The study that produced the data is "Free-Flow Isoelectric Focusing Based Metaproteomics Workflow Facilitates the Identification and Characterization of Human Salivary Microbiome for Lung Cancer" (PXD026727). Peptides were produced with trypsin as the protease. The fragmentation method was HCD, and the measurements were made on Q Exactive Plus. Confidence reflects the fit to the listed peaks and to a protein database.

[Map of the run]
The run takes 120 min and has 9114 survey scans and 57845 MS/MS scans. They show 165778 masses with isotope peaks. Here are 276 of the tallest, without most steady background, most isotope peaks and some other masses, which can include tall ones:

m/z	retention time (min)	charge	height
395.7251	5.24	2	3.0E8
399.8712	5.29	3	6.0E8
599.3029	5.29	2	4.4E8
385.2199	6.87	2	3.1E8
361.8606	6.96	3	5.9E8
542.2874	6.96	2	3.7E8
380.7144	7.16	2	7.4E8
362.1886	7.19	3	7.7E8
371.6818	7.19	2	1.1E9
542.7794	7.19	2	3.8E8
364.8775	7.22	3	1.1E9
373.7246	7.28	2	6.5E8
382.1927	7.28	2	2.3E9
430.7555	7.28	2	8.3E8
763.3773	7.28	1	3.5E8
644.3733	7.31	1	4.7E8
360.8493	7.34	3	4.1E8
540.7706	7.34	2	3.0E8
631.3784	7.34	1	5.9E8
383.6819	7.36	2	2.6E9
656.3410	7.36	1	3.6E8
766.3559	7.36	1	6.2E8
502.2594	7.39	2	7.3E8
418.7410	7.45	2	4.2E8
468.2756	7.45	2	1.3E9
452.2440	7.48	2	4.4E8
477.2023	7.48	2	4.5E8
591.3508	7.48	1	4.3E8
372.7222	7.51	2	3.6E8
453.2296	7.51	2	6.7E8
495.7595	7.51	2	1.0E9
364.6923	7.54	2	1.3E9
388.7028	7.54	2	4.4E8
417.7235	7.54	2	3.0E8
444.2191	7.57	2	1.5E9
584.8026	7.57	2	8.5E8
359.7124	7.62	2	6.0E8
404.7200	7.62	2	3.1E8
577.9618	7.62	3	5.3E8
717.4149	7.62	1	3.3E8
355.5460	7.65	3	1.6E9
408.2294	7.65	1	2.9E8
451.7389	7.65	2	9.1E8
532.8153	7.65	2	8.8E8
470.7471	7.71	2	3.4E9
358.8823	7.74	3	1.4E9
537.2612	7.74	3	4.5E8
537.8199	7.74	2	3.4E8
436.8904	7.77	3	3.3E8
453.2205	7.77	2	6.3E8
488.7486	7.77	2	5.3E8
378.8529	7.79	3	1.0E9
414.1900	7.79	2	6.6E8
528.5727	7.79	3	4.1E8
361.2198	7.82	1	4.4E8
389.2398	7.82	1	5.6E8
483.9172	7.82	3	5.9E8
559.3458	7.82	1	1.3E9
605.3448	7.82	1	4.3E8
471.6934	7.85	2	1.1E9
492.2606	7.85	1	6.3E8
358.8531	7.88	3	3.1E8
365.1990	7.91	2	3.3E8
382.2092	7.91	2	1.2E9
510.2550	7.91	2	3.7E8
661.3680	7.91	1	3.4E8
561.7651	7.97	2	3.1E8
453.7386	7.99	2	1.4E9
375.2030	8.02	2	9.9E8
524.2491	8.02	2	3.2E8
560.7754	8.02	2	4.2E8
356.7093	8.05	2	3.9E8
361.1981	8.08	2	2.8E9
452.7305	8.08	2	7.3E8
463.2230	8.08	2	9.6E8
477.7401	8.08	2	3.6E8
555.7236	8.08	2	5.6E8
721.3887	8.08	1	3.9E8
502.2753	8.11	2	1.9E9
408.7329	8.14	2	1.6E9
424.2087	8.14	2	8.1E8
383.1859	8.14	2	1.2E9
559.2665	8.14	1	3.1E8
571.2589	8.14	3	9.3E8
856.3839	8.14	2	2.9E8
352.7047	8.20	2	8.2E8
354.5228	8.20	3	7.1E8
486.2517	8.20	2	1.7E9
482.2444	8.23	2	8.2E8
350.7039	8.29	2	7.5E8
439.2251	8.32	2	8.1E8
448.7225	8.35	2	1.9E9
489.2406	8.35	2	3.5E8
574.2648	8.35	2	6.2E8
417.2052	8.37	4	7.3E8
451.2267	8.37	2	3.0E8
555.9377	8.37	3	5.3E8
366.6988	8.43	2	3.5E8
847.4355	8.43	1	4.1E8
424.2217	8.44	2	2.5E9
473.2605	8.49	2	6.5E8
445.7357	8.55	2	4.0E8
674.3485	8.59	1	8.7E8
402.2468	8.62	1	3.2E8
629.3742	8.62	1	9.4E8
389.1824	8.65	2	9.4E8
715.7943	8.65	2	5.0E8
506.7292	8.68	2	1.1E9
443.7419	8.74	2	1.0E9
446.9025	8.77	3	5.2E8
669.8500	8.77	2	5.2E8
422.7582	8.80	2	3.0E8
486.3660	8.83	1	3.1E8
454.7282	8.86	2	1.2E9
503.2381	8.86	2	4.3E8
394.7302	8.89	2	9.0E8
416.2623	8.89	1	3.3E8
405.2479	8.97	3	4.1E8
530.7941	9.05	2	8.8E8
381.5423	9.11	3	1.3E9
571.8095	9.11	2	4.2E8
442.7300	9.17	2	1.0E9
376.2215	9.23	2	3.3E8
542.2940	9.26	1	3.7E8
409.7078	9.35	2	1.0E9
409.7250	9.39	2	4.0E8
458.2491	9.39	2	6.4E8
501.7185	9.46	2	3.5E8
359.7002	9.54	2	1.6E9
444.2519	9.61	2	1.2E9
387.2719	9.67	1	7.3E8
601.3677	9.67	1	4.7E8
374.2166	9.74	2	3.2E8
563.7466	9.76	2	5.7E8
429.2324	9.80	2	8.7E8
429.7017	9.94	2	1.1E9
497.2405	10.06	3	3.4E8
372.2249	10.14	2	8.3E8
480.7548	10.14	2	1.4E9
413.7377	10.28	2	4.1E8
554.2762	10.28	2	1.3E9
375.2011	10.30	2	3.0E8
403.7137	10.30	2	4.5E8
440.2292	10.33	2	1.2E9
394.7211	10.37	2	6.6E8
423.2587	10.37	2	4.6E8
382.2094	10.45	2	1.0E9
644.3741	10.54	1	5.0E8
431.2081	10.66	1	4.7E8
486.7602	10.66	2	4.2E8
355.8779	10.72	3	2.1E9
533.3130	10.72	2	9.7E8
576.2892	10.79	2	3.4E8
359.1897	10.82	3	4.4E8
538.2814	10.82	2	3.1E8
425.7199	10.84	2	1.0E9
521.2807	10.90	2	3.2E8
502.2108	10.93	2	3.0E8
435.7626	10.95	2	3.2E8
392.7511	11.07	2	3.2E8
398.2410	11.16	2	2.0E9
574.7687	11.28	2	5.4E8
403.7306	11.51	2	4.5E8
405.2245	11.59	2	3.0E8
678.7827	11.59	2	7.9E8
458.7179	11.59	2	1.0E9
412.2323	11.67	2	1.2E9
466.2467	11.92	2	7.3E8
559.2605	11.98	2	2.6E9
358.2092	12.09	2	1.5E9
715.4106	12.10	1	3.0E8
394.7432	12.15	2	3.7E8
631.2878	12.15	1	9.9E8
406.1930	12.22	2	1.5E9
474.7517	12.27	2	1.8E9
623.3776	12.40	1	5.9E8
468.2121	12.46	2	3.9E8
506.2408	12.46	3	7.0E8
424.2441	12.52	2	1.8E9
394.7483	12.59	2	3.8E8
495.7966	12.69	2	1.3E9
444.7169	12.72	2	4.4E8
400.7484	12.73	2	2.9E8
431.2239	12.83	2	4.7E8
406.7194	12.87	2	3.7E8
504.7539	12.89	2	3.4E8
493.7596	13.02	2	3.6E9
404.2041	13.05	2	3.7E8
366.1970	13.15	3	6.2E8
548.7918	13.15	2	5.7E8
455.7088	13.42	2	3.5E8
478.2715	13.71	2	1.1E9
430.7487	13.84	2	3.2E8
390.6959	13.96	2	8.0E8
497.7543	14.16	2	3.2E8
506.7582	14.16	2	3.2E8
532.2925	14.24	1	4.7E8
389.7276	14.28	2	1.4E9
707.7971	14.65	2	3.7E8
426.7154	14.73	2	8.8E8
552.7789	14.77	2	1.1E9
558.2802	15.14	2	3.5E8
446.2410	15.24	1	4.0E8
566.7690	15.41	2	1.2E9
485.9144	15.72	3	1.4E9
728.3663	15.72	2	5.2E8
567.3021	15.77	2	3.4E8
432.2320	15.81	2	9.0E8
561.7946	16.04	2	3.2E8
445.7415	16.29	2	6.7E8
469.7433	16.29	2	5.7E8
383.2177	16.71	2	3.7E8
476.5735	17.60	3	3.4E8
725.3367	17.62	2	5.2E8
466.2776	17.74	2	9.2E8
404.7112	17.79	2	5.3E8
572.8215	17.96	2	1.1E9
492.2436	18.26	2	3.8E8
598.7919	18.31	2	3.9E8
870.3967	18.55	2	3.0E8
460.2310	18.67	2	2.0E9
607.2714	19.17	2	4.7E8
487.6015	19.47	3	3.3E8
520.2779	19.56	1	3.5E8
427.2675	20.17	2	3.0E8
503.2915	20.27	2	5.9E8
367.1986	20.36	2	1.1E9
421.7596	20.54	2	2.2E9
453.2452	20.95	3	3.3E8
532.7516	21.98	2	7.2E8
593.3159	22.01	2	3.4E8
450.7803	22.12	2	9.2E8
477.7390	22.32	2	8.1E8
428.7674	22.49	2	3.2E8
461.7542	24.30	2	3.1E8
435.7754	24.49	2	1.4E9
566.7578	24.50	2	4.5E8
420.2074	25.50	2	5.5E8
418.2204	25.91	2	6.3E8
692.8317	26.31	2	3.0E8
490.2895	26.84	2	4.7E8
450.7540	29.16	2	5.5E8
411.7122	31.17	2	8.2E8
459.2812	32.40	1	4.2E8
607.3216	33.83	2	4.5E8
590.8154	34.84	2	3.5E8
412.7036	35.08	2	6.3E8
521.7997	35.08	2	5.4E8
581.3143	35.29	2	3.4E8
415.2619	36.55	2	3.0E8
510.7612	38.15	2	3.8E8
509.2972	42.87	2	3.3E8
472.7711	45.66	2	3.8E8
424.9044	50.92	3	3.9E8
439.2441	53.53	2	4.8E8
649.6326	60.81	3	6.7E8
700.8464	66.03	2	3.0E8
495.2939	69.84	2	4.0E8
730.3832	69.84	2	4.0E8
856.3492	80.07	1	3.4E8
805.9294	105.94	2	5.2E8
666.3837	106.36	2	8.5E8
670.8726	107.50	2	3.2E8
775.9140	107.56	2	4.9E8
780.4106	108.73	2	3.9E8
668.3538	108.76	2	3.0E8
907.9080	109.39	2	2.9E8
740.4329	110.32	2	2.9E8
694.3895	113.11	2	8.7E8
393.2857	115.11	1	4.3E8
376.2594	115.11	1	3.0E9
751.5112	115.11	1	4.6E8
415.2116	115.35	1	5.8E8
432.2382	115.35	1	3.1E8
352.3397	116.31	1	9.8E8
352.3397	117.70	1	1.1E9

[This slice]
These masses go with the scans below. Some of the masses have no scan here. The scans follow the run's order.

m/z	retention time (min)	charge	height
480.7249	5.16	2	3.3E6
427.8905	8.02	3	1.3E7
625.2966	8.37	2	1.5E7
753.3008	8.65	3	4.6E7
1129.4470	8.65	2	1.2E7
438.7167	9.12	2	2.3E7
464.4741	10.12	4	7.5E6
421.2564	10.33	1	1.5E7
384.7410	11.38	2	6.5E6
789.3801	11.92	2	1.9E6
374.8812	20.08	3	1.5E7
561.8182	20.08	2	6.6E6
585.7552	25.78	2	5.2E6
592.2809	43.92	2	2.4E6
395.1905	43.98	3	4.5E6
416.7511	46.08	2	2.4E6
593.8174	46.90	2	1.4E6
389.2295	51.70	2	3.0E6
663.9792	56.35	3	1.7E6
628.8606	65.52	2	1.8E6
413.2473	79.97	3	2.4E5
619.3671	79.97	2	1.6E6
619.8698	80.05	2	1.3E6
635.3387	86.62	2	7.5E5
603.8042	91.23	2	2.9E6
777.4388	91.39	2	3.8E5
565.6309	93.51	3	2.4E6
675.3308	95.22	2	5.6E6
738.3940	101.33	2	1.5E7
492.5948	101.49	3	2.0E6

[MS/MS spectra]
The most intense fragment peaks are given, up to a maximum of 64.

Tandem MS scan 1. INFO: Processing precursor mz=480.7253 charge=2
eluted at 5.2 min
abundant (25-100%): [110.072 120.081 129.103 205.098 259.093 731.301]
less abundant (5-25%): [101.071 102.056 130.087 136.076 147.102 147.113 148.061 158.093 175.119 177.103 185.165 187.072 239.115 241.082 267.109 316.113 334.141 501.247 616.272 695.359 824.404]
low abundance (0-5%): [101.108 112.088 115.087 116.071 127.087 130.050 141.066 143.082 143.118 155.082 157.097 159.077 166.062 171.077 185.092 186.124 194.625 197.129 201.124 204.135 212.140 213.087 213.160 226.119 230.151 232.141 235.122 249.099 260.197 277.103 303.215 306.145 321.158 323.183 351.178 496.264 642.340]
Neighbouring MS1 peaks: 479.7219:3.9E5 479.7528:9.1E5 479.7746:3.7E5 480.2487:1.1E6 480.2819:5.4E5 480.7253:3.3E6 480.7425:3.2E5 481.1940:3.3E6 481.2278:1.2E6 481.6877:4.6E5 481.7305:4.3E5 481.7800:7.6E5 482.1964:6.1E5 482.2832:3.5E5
Ions assigned: 175.119 -> y(1), 501.247 -> y(3), 616.272 -> y(4), 731.301 -> y(5), 230.151 -> b(2), 158.093 -> y(1)-NH3, 321.158 -> y(2)-NH3, 212.140 -> b(2)-H2O, 101.108 -> K immonium, 112.088 -> R-NH3 immonium, 136.076 -> Y immonium
Plausible peptides:
1) TKDDYYR: high

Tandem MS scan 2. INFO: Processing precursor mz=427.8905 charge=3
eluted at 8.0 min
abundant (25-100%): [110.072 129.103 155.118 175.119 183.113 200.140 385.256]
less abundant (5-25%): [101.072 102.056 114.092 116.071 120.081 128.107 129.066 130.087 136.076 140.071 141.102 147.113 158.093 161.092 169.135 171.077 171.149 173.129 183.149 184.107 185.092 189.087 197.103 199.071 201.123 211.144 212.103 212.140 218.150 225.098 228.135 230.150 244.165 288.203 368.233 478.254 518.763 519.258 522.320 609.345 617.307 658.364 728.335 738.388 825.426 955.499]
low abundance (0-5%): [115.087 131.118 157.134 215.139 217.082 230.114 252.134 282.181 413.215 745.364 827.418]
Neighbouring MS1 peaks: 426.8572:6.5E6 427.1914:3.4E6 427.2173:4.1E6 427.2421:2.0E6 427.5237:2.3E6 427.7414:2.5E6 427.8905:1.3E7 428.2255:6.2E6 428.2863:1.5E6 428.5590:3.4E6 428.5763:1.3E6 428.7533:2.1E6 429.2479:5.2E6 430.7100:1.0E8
Ions assigned: 175.119 -> y(1), 288.203 -> y(2), 385.256 -> y(3), 522.320 -> y(4), 609.345 -> y(5), 738.388 -> y(6), 825.426 -> y(7), 413.215 -> y(7)++, 228.135 -> b(2), 158.093 -> y(1)-NH3, 368.233 -> y(3)-NH3, 518.763 -> y(9)-H2O++, 519.258 -> y(9)-NH3++, 200.140 -> a(2), 101.072 -> Q immonium, 102.056 -> E immonium, 110.072 -> H immonium
Plausible peptides:
1) NIQTSESHPLR: high

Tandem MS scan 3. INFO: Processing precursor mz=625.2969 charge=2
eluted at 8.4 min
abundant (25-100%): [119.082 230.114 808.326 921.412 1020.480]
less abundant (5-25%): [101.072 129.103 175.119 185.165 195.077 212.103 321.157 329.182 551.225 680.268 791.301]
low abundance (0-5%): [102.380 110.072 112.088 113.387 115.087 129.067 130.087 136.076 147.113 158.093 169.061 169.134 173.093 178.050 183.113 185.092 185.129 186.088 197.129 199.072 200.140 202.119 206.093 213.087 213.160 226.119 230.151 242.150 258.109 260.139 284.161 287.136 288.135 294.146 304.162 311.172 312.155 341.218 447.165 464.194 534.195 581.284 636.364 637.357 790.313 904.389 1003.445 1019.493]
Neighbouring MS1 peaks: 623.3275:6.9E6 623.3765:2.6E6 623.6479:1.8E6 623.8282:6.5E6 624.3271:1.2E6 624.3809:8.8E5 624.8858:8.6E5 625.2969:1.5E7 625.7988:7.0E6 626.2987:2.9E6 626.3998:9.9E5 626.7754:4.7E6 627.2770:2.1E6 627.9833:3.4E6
Ions assigned: 175.119 -> y(1), 304.162 -> y(2), 464.194 -> y(3), 551.225 -> y(4), 680.268 -> y(5), 808.326 -> y(6), 921.412 -> y(7), 1020.480 -> y(8), 230.114 -> b(2), 329.182 -> b(3), 158.093 -> y(1)-NH3, 287.136 -> y(2)-NH3, 447.165 -> y(3)-NH3, 534.195 -> y(4)-NH3, 790.313 -> y(6)-H2O, 791.301 -> y(6)-NH3, 904.389 -> y(7)-NH3, 1003.445 -> y(8)-NH3, 212.103 -> b(2)-H2O, 213.087 -> b(2)-NH3, 311.172 -> b(3)-H2O, 312.155 -> b(3)-NH3, 202.119 -> a(2), 185.165 -> int(VI-CO), 213.160 -> int(VI), 242.150 -> int(IQ), 258.109 -> int(QE), 341.218 -> int(QVI), 101.072 -> Q immonium, 112.088 -> R-NH3 immonium
Plausible peptides:
1) TQVIQESC(cam)ER: high

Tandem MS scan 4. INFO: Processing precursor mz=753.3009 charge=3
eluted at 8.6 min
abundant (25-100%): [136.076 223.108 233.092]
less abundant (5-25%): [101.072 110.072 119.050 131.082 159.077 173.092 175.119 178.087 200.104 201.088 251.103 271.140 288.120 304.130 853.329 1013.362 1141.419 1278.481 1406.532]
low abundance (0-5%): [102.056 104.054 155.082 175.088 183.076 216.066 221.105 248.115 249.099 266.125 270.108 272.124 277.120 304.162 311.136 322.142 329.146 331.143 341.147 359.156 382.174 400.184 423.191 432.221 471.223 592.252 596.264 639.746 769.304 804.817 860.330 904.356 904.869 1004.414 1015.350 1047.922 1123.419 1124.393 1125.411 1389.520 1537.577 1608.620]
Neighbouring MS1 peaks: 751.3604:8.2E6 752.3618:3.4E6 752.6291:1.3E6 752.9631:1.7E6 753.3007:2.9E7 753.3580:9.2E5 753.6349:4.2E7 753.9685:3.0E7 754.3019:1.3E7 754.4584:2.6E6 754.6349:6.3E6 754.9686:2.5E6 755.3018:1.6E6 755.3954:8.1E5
Ions assigned: 175.119 -> y(1), 304.162 -> y(2), 432.221 -> y(3), 592.252 -> y(4), 853.329 -> y(6), 1013.362 -> y(7), 1141.419 -> y(8), 1278.481 -> y(9), 639.746 -> y(9)++, 1406.532 -> y(10), 1537.577 -> y(11), 769.304 -> y(11)++, 1608.620 -> y(12), 804.817 -> y(12)++, 904.356 -> y(14)++, 1004.414 -> y(16)++, 1047.922 -> y(17)++, 251.103 -> b(2), 322.142 -> b(3), 288.120 -> y(4)-NH3++, 1123.419 -> y(8)-H2O, 1124.393 -> y(8)-NH3, 1389.520 -> y(10)-NH3, 860.330 -> y(13)-NH3++, 233.092 -> b(2)-H2O, 304.130 -> b(3)-H2O, 223.108 -> a(2), 131.082 -> int(SA-CO), 159.077 -> int(SA), 173.092 -> int(AE-CO), 183.076 -> int(AE-H2O), 200.104 -> int(AQ), 201.088 -> int(AE), 266.125 -> int(QH), 271.140 -> int(AQA), 272.124 -> int(AEA), 311.136 -> int(EAQ-H2O), 329.146 -> int(EAQ), 331.143 -> int(QAM), 359.156 -> int(SAEA), 400.184 -> int(AEAQ), 101.072 -> Q immonium, 102.056 -> E immonium, 104.054 -> M immonium, 110.072 -> H immonium, 136.076 -> Y immonium, 904.869 -> y(14)++ isotope, 1125.411 -> y(8)-NH3 isotope
Plausible peptides:
1) YSAEAQAMQHQC(cam)TC(cam)C(cam)QER: high

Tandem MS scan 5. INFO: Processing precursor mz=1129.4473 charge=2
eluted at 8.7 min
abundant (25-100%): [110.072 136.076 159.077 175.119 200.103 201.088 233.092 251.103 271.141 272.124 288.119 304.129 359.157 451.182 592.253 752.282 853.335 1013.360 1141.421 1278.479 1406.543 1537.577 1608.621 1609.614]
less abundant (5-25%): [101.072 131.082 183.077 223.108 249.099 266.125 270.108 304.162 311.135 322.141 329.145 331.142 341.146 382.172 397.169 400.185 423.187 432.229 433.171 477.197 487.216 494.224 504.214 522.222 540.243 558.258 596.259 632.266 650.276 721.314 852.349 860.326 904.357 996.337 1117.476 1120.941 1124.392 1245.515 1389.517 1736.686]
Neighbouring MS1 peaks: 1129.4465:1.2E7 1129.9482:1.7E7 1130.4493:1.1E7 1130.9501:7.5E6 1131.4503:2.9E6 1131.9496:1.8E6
Same neutral mass as scan 4, at another charge and at about the same time. Shared peaks include scan 4's y(6), y(7), y(8), y(9), y(10), y(11), y(12) and y(14)++.
Ions assigned: 175.119 -> y(1), 304.162 -> y(2), 592.253 -> y(4), 752.282 -> y(5), 853.335 -> y(6), 1013.360 -> y(7), 1141.421 -> y(8), 1278.479 -> y(9), 1406.543 -> y(10), 1537.577 -> y(11), 1608.621 -> y(12), 1736.686 -> y(13), 904.357 -> y(14)++, 251.103 -> b(2), 322.141 -> b(3), 451.182 -> b(4), 522.222 -> b(5), 650.276 -> b(6), 721.314 -> b(7), 852.349 -> b(8), 1117.476 -> b(10), 996.337 -> y(7)-NH3, 1124.392 -> y(8)-NH3, 1389.517 -> y(10)-NH3, 860.326 -> y(13)-NH3++, 233.092 -> b(2)-H2O, 304.129 -> b(3)-H2O, 433.171 -> b(4)-H2O, 504.214 -> b(5)-H2O, 632.266 -> b(6)-H2O, 223.108 -> a(2), 423.187 -> a(4), 494.224 -> a(5), 1120.941 -> p-NH3++, 131.082 -> int(SA-CO), 159.077 -> int(SA), 183.077 -> int(AE-H2O), 200.103 -> int(AQ), 201.088 -> int(AE), 266.125 -> int(QH), 270.108 -> int(SAE-H2O), 271.141 -> int(AQA), 272.124 -> int(AEA), 288.119 -> int(SAE), 311.135 -> int(EAQ-H2O), 329.145 -> int(EAQ), 331.142 -> int(QAM), 359.157 -> int(SAEA), 397.169 -> int(MQH), 400.185 -> int(AEAQ), 101.072 -> Q immonium, 110.072 -> H immonium, 136.076 -> Y immonium, 1609.614 -> y(12) isotope
Plausible peptides:
1) YSAEAQAMQHQC(cam)TC(cam)C(cam)QER: high

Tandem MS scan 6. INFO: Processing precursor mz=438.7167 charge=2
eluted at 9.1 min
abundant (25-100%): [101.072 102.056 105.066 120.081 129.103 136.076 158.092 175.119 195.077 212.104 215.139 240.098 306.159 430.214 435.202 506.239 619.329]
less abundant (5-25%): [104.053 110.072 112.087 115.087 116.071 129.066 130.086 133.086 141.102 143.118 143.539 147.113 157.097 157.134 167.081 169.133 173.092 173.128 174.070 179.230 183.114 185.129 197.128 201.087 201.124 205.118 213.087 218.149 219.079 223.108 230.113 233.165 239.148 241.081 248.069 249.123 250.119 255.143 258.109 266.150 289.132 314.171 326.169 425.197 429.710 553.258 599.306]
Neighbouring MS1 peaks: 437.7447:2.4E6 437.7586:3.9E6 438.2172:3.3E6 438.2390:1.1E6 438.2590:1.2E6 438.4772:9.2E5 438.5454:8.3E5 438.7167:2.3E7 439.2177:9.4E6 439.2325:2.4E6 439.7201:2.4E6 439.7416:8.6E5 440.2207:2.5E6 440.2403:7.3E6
Ions assigned: 175.119 -> y(1), 306.159 -> y(2), 435.202 -> y(3), 506.239 -> y(4), 619.329 -> y(5), 258.109 -> b(2), 158.092 -> y(1)-NH3, 289.132 -> y(2)-NH3, 240.098 -> b(2)-H2O, 241.081 -> b(2)-NH3, 553.258 -> b(5)-H2O, 101.072 -> a(1), 230.113 -> a(2), 429.710 -> p-H2O++, 157.134 -> int(IA-CO), 173.092 -> int(AE-CO), 185.129 -> int(IA), 201.087 -> int(AE), 314.171 -> int(EIA), 102.056 -> E immonium, 104.053 -> M immonium, 112.087 -> R-NH3 immonium
Plausible peptides:
1) QEIAEMR: high

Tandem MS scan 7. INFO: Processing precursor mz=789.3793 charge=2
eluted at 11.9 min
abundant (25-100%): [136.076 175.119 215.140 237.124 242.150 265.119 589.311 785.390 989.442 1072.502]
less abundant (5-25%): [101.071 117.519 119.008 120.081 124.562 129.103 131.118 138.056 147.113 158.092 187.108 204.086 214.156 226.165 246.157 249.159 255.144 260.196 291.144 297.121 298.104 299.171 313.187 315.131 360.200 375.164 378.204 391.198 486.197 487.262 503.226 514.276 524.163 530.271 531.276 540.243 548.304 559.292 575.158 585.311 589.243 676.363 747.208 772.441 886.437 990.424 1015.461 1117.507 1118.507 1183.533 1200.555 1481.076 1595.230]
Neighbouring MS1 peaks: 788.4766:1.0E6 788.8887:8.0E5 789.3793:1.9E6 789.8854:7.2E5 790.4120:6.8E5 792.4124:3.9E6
Ions assigned: 175.119 -> y(1), 246.157 -> y(2), 360.200 -> y(3), 559.292 -> y(5), 785.390 -> y(7), 886.437 -> y(8), 1072.502 -> y(10), 1200.555 -> y(11), 265.119 -> b(2), 378.204 -> b(3), 158.092 -> y(1)-NH3, 1183.533 -> y(11)-NH3, 237.124 -> a(2), 214.156 -> int(IQ-CO), 242.150 -> int(IQ), 297.121 -> int(QGE-H2O), 299.171 -> int(IQG), 315.131 -> int(QGE), 540.243 -> int(PEQAN), 101.071 -> Q immonium, 136.076 -> Y immonium
Plausible peptides:
1) TYIQGETPEQANAR: fairly high

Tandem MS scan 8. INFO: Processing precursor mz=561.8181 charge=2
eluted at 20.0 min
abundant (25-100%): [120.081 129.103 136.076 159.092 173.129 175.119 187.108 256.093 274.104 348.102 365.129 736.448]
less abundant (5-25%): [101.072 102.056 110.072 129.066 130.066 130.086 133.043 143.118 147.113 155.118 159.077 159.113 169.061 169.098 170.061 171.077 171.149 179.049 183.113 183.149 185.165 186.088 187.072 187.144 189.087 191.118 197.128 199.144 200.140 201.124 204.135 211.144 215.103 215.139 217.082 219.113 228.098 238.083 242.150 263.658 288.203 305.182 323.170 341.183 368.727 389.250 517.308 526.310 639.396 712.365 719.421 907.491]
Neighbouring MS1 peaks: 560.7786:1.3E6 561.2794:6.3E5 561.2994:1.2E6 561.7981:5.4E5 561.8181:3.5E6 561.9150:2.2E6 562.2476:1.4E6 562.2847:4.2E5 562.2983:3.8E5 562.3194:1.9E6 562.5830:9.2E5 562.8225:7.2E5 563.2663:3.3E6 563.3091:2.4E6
Ions assigned: 175.119 -> y(1), 288.203 -> y(2), 389.250 -> y(3), 526.310 -> y(4), 639.396 -> y(5), 736.448 -> y(6), 368.727 -> y(6)++, 187.072 -> b(2), 274.104 -> b(3), 719.421 -> y(6)-NH3, 169.061 -> b(2)-H2O, 256.093 -> b(3)-H2O, 102.056 -> a(1), 159.077 -> a(2), 110.072 -> H immonium
Plausible peptides:
1) EGSIPLHTLR: high

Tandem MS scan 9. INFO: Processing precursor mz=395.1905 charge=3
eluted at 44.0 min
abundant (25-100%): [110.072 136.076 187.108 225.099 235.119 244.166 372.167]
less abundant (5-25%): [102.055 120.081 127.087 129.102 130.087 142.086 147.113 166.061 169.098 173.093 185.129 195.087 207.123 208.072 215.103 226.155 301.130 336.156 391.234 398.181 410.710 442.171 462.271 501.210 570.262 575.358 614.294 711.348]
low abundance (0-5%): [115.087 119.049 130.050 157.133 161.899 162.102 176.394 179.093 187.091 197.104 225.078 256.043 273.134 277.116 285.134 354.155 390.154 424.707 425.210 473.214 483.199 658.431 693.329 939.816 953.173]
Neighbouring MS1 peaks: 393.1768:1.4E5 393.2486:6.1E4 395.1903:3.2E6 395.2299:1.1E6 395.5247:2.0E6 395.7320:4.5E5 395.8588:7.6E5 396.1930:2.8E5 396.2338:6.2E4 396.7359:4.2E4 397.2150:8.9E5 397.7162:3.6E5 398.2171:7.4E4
Ions assigned: 173.093 -> y(2), 336.156 -> y(3), 473.214 -> y(4), 570.262 -> y(5), 225.099 -> b(2), 372.167 -> b(3), 501.210 -> b(4), 614.294 -> b(5), 711.348 -> b(6), 424.707 -> b(7)++, 354.155 -> b(3)-H2O, 483.199 -> b(4)-H2O, 197.104 -> a(2), 398.181 -> int(PHY), 102.055 -> E immonium, 110.072 -> H immonium, 120.081 -> F immonium, 136.076 -> Y immonium
Plausible peptides:
1) SHFELPHYPG: high

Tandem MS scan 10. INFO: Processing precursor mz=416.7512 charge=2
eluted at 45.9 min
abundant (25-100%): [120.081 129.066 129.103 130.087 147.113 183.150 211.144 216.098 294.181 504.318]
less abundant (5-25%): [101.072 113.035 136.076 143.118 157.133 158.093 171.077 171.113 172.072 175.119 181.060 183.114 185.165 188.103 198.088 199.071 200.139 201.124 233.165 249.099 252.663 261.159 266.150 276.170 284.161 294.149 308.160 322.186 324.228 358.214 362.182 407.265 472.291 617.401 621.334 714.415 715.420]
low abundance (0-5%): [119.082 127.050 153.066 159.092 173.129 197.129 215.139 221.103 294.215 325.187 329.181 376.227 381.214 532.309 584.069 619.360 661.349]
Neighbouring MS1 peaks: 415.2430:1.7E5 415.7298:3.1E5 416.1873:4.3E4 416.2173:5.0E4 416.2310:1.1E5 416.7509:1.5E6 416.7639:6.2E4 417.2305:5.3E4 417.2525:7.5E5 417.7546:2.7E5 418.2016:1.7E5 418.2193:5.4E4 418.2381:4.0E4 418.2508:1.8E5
Ions assigned: 147.113 -> y(1), 294.181 -> y(2), 407.265 -> y(3), 504.318 -> y(4), 252.663 -> y(4)++, 617.401 -> y(5), 216.098 -> b(2), 329.181 -> b(3), 129.103 -> y(1)-H2O, 130.087 -> y(1)-NH3, 276.170 -> y(2)-H2O, 714.415 -> y(6)-NH3, 198.088 -> b(2)-H2O, 199.071 -> b(2)-NH3, 188.103 -> a(2), 183.150 -> int(LP-CO), 211.144 -> int(LP), 233.165 -> int(IF-CO), 261.159 -> int(IF), 324.228 -> int(LPI), 325.187 -> int(NLP), 358.214 -> int(PIF), 120.081 -> F immonium
Plausible peptides:
1) TNLPIFK: fairly high

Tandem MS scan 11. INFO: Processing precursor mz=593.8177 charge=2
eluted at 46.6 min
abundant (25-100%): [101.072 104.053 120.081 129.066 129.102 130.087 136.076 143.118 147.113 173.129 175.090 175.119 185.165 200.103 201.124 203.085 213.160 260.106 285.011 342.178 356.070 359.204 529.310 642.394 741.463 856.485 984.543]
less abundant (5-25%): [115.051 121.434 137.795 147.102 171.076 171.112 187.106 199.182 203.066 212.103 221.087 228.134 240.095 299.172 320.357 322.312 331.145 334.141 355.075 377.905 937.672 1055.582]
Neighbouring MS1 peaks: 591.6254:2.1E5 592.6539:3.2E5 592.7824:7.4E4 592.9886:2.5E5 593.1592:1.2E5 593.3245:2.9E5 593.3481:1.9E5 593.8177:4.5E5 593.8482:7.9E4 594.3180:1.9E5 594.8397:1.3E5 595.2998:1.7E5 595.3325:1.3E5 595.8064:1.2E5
Ions assigned: 175.119 -> y(1), 359.204 -> y(3), 529.310 -> y(5), 642.394 -> y(6), 741.463 -> y(7), 856.485 -> y(8), 984.543 -> y(10), 1055.582 -> y(11), 203.085 -> b(2), 260.106 -> b(3), 331.145 -> b(4), 342.178 -> y(3)-NH3, 175.090 -> a(2), 101.072 -> int(AG-CO), 129.066 -> int(AG), 143.118 -> int(AV-CO), 171.112 -> int(AV), 185.165 -> int(VL-CO), 200.103 -> int(AGA), 213.160 -> int(VL), 104.053 -> M immonium
Plausible peptides:
1) MAGADVLAVPSR: high

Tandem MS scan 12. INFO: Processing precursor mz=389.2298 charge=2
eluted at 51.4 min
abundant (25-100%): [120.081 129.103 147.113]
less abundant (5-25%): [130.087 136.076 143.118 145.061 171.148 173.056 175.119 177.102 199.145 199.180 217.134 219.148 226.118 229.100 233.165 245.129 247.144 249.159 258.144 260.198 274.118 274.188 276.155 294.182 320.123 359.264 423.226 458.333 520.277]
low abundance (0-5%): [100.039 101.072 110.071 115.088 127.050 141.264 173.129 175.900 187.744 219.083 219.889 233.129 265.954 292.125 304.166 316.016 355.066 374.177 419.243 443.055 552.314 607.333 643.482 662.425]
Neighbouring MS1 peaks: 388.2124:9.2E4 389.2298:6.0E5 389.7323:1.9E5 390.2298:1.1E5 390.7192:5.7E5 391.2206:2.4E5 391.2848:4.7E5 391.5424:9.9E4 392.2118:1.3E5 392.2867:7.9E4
Ions assigned: 147.113 -> y(1), 294.182 -> y(2), 662.425 -> y(6), 173.056 -> b(2), 129.103 -> y(1)-H2O, 130.087 -> y(1)-NH3, 145.061 -> a(2), 120.081 -> F immonium
Plausible peptides:
1) DGVVLFK: low
2) DFGVVLK: very low
The fragments do not clearly separate these candidates.

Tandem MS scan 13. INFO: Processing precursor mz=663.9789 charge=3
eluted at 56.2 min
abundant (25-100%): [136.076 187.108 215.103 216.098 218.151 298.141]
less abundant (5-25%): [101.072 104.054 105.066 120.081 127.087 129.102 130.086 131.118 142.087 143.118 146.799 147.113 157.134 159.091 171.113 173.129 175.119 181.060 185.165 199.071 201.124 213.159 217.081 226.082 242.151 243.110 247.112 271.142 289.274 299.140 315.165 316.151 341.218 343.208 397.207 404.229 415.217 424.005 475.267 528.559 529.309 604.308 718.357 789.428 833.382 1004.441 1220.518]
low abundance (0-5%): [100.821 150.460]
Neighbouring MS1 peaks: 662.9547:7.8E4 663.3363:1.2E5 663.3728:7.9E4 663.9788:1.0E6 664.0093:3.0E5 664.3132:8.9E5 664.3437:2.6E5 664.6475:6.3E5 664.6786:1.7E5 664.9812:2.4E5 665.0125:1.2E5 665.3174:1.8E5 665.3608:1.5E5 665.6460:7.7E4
Ions assigned: 147.113 -> y(1), 218.151 -> y(2), 404.229 -> y(3), 475.267 -> y(4), 604.308 -> y(5), 718.357 -> y(6), 833.382 -> y(7), 1004.441 -> y(9), 1220.518 -> y(11), 215.103 -> b(2), 316.151 -> b(3), 415.217 -> b(4), 129.102 -> y(1)-H2O, 130.086 -> y(1)-NH3, 201.124 -> y(2)-NH3, 298.141 -> b(3)-H2O, 397.207 -> b(4)-H2O, 187.108 -> a(2), 185.165 -> int(VL-CO), 199.071 -> int(TD-H2O), 213.159 -> int(VL), 216.098 -> int(NT), 217.081 -> int(TD), 242.151 -> int(LQ), 243.110 -> int(QN), 341.218 -> int(VLQ), 101.072 -> Q immonium, 159.091 -> W immonium, 299.140 -> b(3)-H2O isotope
Plausible peptides:
1) DVTVLQNTDGNN(deam)NEAWAK: medium
2) DVTVLQNTDGN(deam)NNEAWAK: very low
3) DVTVLQNTDGNNN(deam)EAWAK: very low
The site of the modification is ambiguous.

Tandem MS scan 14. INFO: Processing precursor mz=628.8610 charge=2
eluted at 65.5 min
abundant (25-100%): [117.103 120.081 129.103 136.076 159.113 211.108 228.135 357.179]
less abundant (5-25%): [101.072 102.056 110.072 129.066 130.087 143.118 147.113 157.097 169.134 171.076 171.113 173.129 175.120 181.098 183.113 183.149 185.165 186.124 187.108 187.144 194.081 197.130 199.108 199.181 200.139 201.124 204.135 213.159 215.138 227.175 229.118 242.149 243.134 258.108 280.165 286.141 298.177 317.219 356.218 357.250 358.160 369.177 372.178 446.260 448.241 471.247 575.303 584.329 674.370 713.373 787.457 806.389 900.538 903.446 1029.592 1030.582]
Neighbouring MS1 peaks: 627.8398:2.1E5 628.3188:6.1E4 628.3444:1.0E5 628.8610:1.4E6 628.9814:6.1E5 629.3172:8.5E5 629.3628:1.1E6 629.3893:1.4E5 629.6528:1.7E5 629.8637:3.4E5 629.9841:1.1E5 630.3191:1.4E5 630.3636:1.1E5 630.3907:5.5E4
Ions assigned: 147.113 -> y(1), 204.135 -> y(2), 317.219 -> y(3), 446.260 -> y(4), 575.303 -> y(5), 674.370 -> y(6), 787.457 -> y(7), 900.538 -> y(8), 1029.592 -> y(9), 228.135 -> b(2), 357.179 -> b(3), 129.103 -> y(1)-H2O, 130.087 -> y(1)-NH3, 186.124 -> y(2)-H2O, 187.108 -> y(2)-NH3, 211.108 -> b(2)-NH3, 200.139 -> a(2), 356.218 -> int(EII), 358.160 -> int(VEE), 372.178 -> int(EEL), 471.247 -> int(IVEE), 101.072 -> Q immonium, 102.056 -> E immonium, 1030.582 -> y(9) isotope
Plausible peptides:
1) VQEIIVEELGK: high

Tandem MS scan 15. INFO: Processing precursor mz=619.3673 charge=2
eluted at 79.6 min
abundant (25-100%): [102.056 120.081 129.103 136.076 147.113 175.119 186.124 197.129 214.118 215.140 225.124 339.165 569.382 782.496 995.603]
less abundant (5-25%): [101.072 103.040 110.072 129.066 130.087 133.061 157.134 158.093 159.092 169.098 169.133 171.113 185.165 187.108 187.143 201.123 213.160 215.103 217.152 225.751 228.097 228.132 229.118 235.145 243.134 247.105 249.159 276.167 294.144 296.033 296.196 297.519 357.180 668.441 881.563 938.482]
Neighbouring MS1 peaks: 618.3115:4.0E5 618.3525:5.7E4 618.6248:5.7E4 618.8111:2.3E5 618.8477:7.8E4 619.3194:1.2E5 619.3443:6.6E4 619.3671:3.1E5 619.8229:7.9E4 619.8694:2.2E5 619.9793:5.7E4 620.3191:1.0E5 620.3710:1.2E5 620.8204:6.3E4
Ions assigned: 175.119 -> y(1), 569.382 -> y(5), 668.441 -> y(6), 782.496 -> y(7), 881.563 -> y(8), 995.603 -> y(9), 243.134 -> b(2), 357.180 -> b(3), 158.093 -> y(1)-NH3, 225.124 -> b(2)-H2O, 339.165 -> b(3)-H2O, 102.056 -> a(1), 215.140 -> a(2), 169.133 -> int(VP-CO), 186.124 -> int(NV-CO), 197.129 -> int(VP), 214.118 -> int(NV), 228.132 -> int(IN), 296.196 -> int(VPV)
Plausible peptides:
1) EINVNVPVVVR: high

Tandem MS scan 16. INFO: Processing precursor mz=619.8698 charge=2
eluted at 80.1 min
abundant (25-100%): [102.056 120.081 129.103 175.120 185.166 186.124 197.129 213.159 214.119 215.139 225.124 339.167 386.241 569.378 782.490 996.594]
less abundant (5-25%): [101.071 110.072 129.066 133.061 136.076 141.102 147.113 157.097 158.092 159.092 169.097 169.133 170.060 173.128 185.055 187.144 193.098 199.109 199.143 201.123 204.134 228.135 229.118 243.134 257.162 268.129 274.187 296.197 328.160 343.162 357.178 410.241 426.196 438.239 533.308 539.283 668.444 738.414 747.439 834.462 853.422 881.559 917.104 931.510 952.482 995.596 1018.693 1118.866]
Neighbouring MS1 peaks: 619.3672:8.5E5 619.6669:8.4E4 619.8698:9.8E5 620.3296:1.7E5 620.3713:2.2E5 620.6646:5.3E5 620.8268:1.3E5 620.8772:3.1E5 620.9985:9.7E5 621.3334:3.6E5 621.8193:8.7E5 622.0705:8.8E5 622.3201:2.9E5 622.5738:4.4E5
Ions assigned: 175.120 -> y(1), 274.187 -> y(2), 569.378 -> y(5), 668.444 -> y(6), 782.490 -> y(7), 881.559 -> y(8), 995.596 -> y(9), 243.134 -> b(2), 357.178 -> b(3), 158.092 -> y(1)-NH3, 257.162 -> y(2)-NH3, 225.124 -> b(2)-H2O, 339.167 -> b(3)-H2O, 438.239 -> b(4)-H2O, 102.056 -> a(1), 215.139 -> a(2), 169.133 -> int(VP-CO), 186.124 -> int(NV-CO), 197.129 -> int(VP), 199.143 -> int(VV), 214.119 -> int(NV), 228.135 -> int(IN), 296.197 -> int(VPV), 328.160 -> int(NVN), 410.241 -> int(VNVP), 996.594 -> y(9) isotope
Plausible peptides:
1) EINVNVPVVVR as its M+1 isotope: high

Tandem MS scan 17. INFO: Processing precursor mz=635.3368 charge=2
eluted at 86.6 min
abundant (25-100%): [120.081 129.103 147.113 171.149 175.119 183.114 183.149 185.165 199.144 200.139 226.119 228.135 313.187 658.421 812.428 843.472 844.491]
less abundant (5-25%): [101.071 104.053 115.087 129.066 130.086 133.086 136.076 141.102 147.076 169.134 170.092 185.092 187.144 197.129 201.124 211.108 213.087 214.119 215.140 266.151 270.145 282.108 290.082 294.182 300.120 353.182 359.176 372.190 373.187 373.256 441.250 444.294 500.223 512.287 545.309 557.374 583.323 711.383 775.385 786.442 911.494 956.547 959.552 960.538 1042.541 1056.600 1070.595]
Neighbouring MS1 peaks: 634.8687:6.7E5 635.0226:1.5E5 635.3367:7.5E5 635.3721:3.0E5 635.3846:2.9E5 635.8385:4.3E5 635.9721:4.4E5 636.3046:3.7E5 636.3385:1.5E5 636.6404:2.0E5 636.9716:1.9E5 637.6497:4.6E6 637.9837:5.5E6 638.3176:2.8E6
Ions assigned: 147.113 -> y(1), 294.182 -> y(2), 441.250 -> y(3), 512.287 -> y(4), 583.323 -> y(5), 711.383 -> y(6), 812.428 -> y(7), 911.494 -> y(8), 1042.541 -> y(9), 228.135 -> b(2), 359.176 -> b(3), 129.103 -> y(1)-H2O, 130.086 -> y(1)-NH3, 211.108 -> b(2)-NH3, 200.139 -> a(2), 372.190 -> int(TQAA), 101.071 -> Q immonium, 104.053 -> M immonium, 120.081 -> F immonium
Plausible peptides:
1) INMVTQAAFFK: high

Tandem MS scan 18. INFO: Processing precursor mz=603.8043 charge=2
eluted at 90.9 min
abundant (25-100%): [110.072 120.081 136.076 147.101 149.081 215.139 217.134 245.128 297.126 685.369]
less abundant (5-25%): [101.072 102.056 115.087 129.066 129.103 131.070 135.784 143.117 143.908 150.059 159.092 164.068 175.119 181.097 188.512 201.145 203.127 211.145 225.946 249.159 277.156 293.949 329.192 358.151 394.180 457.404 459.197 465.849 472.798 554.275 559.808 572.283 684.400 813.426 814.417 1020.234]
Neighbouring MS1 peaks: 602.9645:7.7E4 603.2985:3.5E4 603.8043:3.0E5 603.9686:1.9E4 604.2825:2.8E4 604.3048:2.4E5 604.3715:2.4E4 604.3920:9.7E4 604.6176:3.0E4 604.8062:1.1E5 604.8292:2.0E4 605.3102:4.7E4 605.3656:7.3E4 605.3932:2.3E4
Ions assigned: 150.059 -> y(1), 297.126 -> y(2), 394.180 -> y(3), 358.151 -> b(3), 459.197 -> b(4), 572.283 -> b(5), 685.369 -> b(6), 813.426 -> b(7), 554.275 -> b(5)-H2O, 101.072 -> Q immonium, 110.072 -> H immonium, 120.081 -> F immonium, 136.076 -> Y immonium, 814.417 -> b(7) isotope
Plausible peptides:
1) YGHTLIQPFM: high

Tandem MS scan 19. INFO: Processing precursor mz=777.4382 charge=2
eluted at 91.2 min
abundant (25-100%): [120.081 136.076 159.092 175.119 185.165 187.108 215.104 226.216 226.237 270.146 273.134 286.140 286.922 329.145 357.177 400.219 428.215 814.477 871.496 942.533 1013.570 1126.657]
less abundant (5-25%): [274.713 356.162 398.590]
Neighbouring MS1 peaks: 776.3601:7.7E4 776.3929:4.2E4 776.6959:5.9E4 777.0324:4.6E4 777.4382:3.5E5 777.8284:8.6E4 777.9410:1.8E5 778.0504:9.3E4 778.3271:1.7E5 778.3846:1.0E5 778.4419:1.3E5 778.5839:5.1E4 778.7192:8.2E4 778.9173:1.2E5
Ions assigned: -
Plausible peptides: none found

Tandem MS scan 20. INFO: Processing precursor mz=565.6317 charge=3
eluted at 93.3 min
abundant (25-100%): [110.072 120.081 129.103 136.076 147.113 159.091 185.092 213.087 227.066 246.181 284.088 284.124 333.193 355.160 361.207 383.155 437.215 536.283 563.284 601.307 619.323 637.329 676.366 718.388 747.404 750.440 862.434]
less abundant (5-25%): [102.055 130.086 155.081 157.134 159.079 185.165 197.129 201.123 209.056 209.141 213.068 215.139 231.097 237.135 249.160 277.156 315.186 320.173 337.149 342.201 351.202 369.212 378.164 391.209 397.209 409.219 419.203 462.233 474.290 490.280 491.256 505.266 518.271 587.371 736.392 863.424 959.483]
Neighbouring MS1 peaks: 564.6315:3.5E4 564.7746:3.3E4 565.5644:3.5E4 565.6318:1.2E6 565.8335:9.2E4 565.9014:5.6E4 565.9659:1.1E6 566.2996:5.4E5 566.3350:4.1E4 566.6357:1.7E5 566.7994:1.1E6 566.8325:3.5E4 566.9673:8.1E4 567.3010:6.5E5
Ions assigned: 147.113 -> y(1), 333.193 -> y(2), 462.233 -> y(3), 563.284 -> y(4), 676.366 -> y(5), 747.404 -> y(6), 862.434 -> y(7), 959.483 -> y(8), 437.215 -> b(4), 536.283 -> b(5), 637.329 -> b(6), 129.103 -> y(1)-H2O, 130.086 -> y(1)-NH3, 315.186 -> y(2)-H2O, 419.203 -> b(4)-H2O, 518.271 -> b(5)-H2O, 619.323 -> b(6)-H2O, 718.388 -> b(7)-H2O, 102.055 -> a(1), 409.219 -> a(4), 185.092 -> int(PD-CO), 197.129 -> int(VP), 201.123 -> int(VT), 209.141 -> int(VH-CO), 213.087 -> int(PD), 215.139 -> int(IT), 231.097 -> int(TE), 237.135 -> int(VH), 284.124 -> int(PDA), 397.209 -> int(PDAI), 110.072 -> H immonium, 159.091 -> W immonium, 863.424 -> y(7) isotope
Plausible peptides:
1) EAVHVTVPDAITEWK: high

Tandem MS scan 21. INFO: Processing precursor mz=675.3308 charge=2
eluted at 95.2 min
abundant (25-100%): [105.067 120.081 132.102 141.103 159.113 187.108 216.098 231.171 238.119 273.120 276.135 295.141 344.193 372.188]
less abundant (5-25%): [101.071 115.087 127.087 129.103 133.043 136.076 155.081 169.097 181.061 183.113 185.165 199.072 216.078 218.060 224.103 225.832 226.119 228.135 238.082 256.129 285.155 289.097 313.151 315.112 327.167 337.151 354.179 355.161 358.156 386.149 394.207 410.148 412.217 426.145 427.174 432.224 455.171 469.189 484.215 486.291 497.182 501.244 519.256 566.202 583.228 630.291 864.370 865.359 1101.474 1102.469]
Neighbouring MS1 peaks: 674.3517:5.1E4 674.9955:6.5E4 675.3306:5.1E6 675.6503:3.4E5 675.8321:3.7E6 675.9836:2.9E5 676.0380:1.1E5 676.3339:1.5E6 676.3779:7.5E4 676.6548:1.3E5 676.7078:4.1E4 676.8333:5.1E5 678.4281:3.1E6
Ions assigned: 132.102 -> y(1), 231.171 -> y(2), 486.291 -> y(5), 216.098 -> b(2), 273.120 -> b(3), 372.188 -> b(4), 519.256 -> b(5), 864.370 -> b(8), 199.072 -> b(2)-NH3, 354.179 -> b(4)-H2O, 355.161 -> b(4)-NH3, 501.244 -> b(5)-H2O, 630.291 -> b(6)-NH3, 1101.474 -> b(11)-H2O, 1102.469 -> b(11)-NH3, 344.193 -> a(4), 226.119 -> int(GPA), 238.119 -> int(PAS-H2O), 256.129 -> int(PAS), 285.155 -> int(QGV), 313.151 -> int(GPAS), 315.112 -> int(C(cam)GP), 386.149 -> int(C(cam)GPA), 432.224 -> int(QGVF), 101.071 -> Q immonium, 120.081 -> F immonium, 133.043 -> C(cam) immonium, 865.359 -> b(8) isotope
Plausible peptides:
1) SQGVFQC(cam)GPASVI: high

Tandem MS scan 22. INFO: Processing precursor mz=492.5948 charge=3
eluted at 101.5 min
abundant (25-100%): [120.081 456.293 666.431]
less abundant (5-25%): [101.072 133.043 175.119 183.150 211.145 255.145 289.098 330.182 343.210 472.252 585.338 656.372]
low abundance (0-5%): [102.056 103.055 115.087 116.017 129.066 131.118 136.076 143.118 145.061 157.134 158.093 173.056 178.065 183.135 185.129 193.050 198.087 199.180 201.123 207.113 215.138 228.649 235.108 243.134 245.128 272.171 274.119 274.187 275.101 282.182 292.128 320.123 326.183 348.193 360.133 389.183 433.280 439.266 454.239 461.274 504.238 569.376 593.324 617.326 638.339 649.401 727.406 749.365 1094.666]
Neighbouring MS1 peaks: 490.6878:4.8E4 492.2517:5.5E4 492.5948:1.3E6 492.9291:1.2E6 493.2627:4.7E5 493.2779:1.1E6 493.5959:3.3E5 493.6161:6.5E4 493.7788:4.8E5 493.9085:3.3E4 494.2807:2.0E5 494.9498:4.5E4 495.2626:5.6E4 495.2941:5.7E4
Ions assigned: 175.119 -> y(1), 272.171 -> y(2), 343.210 -> y(3), 472.252 -> y(4), 585.338 -> y(5), 656.372 -> y(6), 727.406 -> y(7), 235.108 -> b(2), 348.193 -> b(3), 461.274 -> b(4), 749.365 -> b(6), 158.093 -> y(1)-NH3, 255.145 -> y(2)-NH3, 326.183 -> y(3)-NH3, 454.239 -> y(4)-H2O, 330.182 -> b(3)-H2O, 207.113 -> a(2), 433.280 -> a(4), 157.134 -> int(AL-CO), 185.129 -> int(AL), 201.123 -> int(SL), 215.138 -> int(LE-CO), 243.134 -> int(LE), 274.119 -> int(LC(cam)), 289.098 -> int(C(cam)Q), 360.133 -> int(C(cam)QA), 101.072 -> Q immonium, 102.056 -> E immonium, 120.081 -> F immonium, 133.043 -> C(cam) immonium
Plausible peptides:
1) FSLLC(cam)QAALEAPR: high

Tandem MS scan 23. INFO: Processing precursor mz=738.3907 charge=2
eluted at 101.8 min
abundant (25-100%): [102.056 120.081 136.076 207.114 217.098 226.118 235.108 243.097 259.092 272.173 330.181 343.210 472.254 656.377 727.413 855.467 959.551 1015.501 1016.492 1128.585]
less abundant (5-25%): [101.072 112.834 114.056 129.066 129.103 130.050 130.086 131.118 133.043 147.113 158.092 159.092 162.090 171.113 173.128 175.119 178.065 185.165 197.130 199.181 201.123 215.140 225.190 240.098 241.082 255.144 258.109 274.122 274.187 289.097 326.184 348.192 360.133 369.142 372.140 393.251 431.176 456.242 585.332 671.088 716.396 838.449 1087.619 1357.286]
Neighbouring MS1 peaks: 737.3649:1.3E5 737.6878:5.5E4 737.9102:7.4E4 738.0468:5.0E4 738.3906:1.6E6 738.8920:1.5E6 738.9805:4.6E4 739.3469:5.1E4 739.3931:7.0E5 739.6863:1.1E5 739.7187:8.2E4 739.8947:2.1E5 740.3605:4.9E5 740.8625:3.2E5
The same neutral mass as scan 22, in a different charge state and at about the same time. Recurring here: scan 22's b(3), y(1), y(2), y(3), y(4), y(5), y(6) and y(7).
Ions assigned: 175.119 -> y(1), 272.173 -> y(2), 343.210 -> y(3), 472.254 -> y(4), 585.332 -> y(5), 656.377 -> y(6), 727.413 -> y(7), 855.467 -> y(8), 1015.501 -> y(9), 1128.585 -> y(10), 235.108 -> b(2), 348.192 -> b(3), 158.092 -> y(1)-NH3, 255.144 -> y(2)-NH3, 326.184 -> y(3)-NH3, 838.449 -> y(8)-NH3, 217.098 -> b(2)-H2O, 330.181 -> b(3)-H2O, 207.114 -> a(2), 173.128 -> int(SL-CO), 201.123 -> int(SL), 274.122 -> int(LC(cam)), 289.097 -> int(C(cam)Q), 360.133 -> int(C(cam)QA), 431.176 -> int(C(cam)QAA), 101.072 -> Q immonium, 102.056 -> E immonium, 120.081 -> F immonium, 133.043 -> C(cam) immonium, 1016.492 -> y(9) isotope
Plausible peptides:
1) FSLLC(cam)QAALEAPR: high

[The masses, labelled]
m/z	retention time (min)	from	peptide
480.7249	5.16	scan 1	TKDDYYR
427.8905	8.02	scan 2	NIQTSESHPLR
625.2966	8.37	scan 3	TQVIQESC(cam)ER
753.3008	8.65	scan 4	YSAEAQAMQHQC(cam)TC(cam)C(cam)QER
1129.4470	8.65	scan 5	YSAEAQAMQHQC(cam)TC(cam)C(cam)QER
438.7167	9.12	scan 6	QEIAEMR
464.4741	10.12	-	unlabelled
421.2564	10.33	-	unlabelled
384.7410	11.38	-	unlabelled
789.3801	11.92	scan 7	TYIQGETPEQANAR
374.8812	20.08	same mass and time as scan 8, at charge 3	EGSIPLHTLR
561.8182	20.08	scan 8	EGSIPLHTLR
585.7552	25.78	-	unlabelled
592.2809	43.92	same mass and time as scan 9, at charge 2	SHFELPHYPG
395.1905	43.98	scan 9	SHFELPHYPG
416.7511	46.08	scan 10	TNLPIFK
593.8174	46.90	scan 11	MAGADVLAVPSR
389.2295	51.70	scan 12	DGVVLFK (uncertain)
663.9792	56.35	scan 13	DVTVLQNTDGNN(deam)NEAWAK (site uncertain)
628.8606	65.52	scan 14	VQEIIVEELGK
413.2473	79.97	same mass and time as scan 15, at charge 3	EINVNVPVVVR
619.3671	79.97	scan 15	EINVNVPVVVR
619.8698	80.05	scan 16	EINVNVPVVVR as its M+1 isotope
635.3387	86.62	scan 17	INMVTQAAFFK
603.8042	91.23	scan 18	YGHTLIQPFM
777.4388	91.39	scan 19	unlabelled
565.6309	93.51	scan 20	EAVHVTVPDAITEWK
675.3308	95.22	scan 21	SQGVFQC(cam)GPASVI
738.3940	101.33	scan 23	FSLLC(cam)QAALEAPR
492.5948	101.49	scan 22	FSLLC(cam)QAALEAPR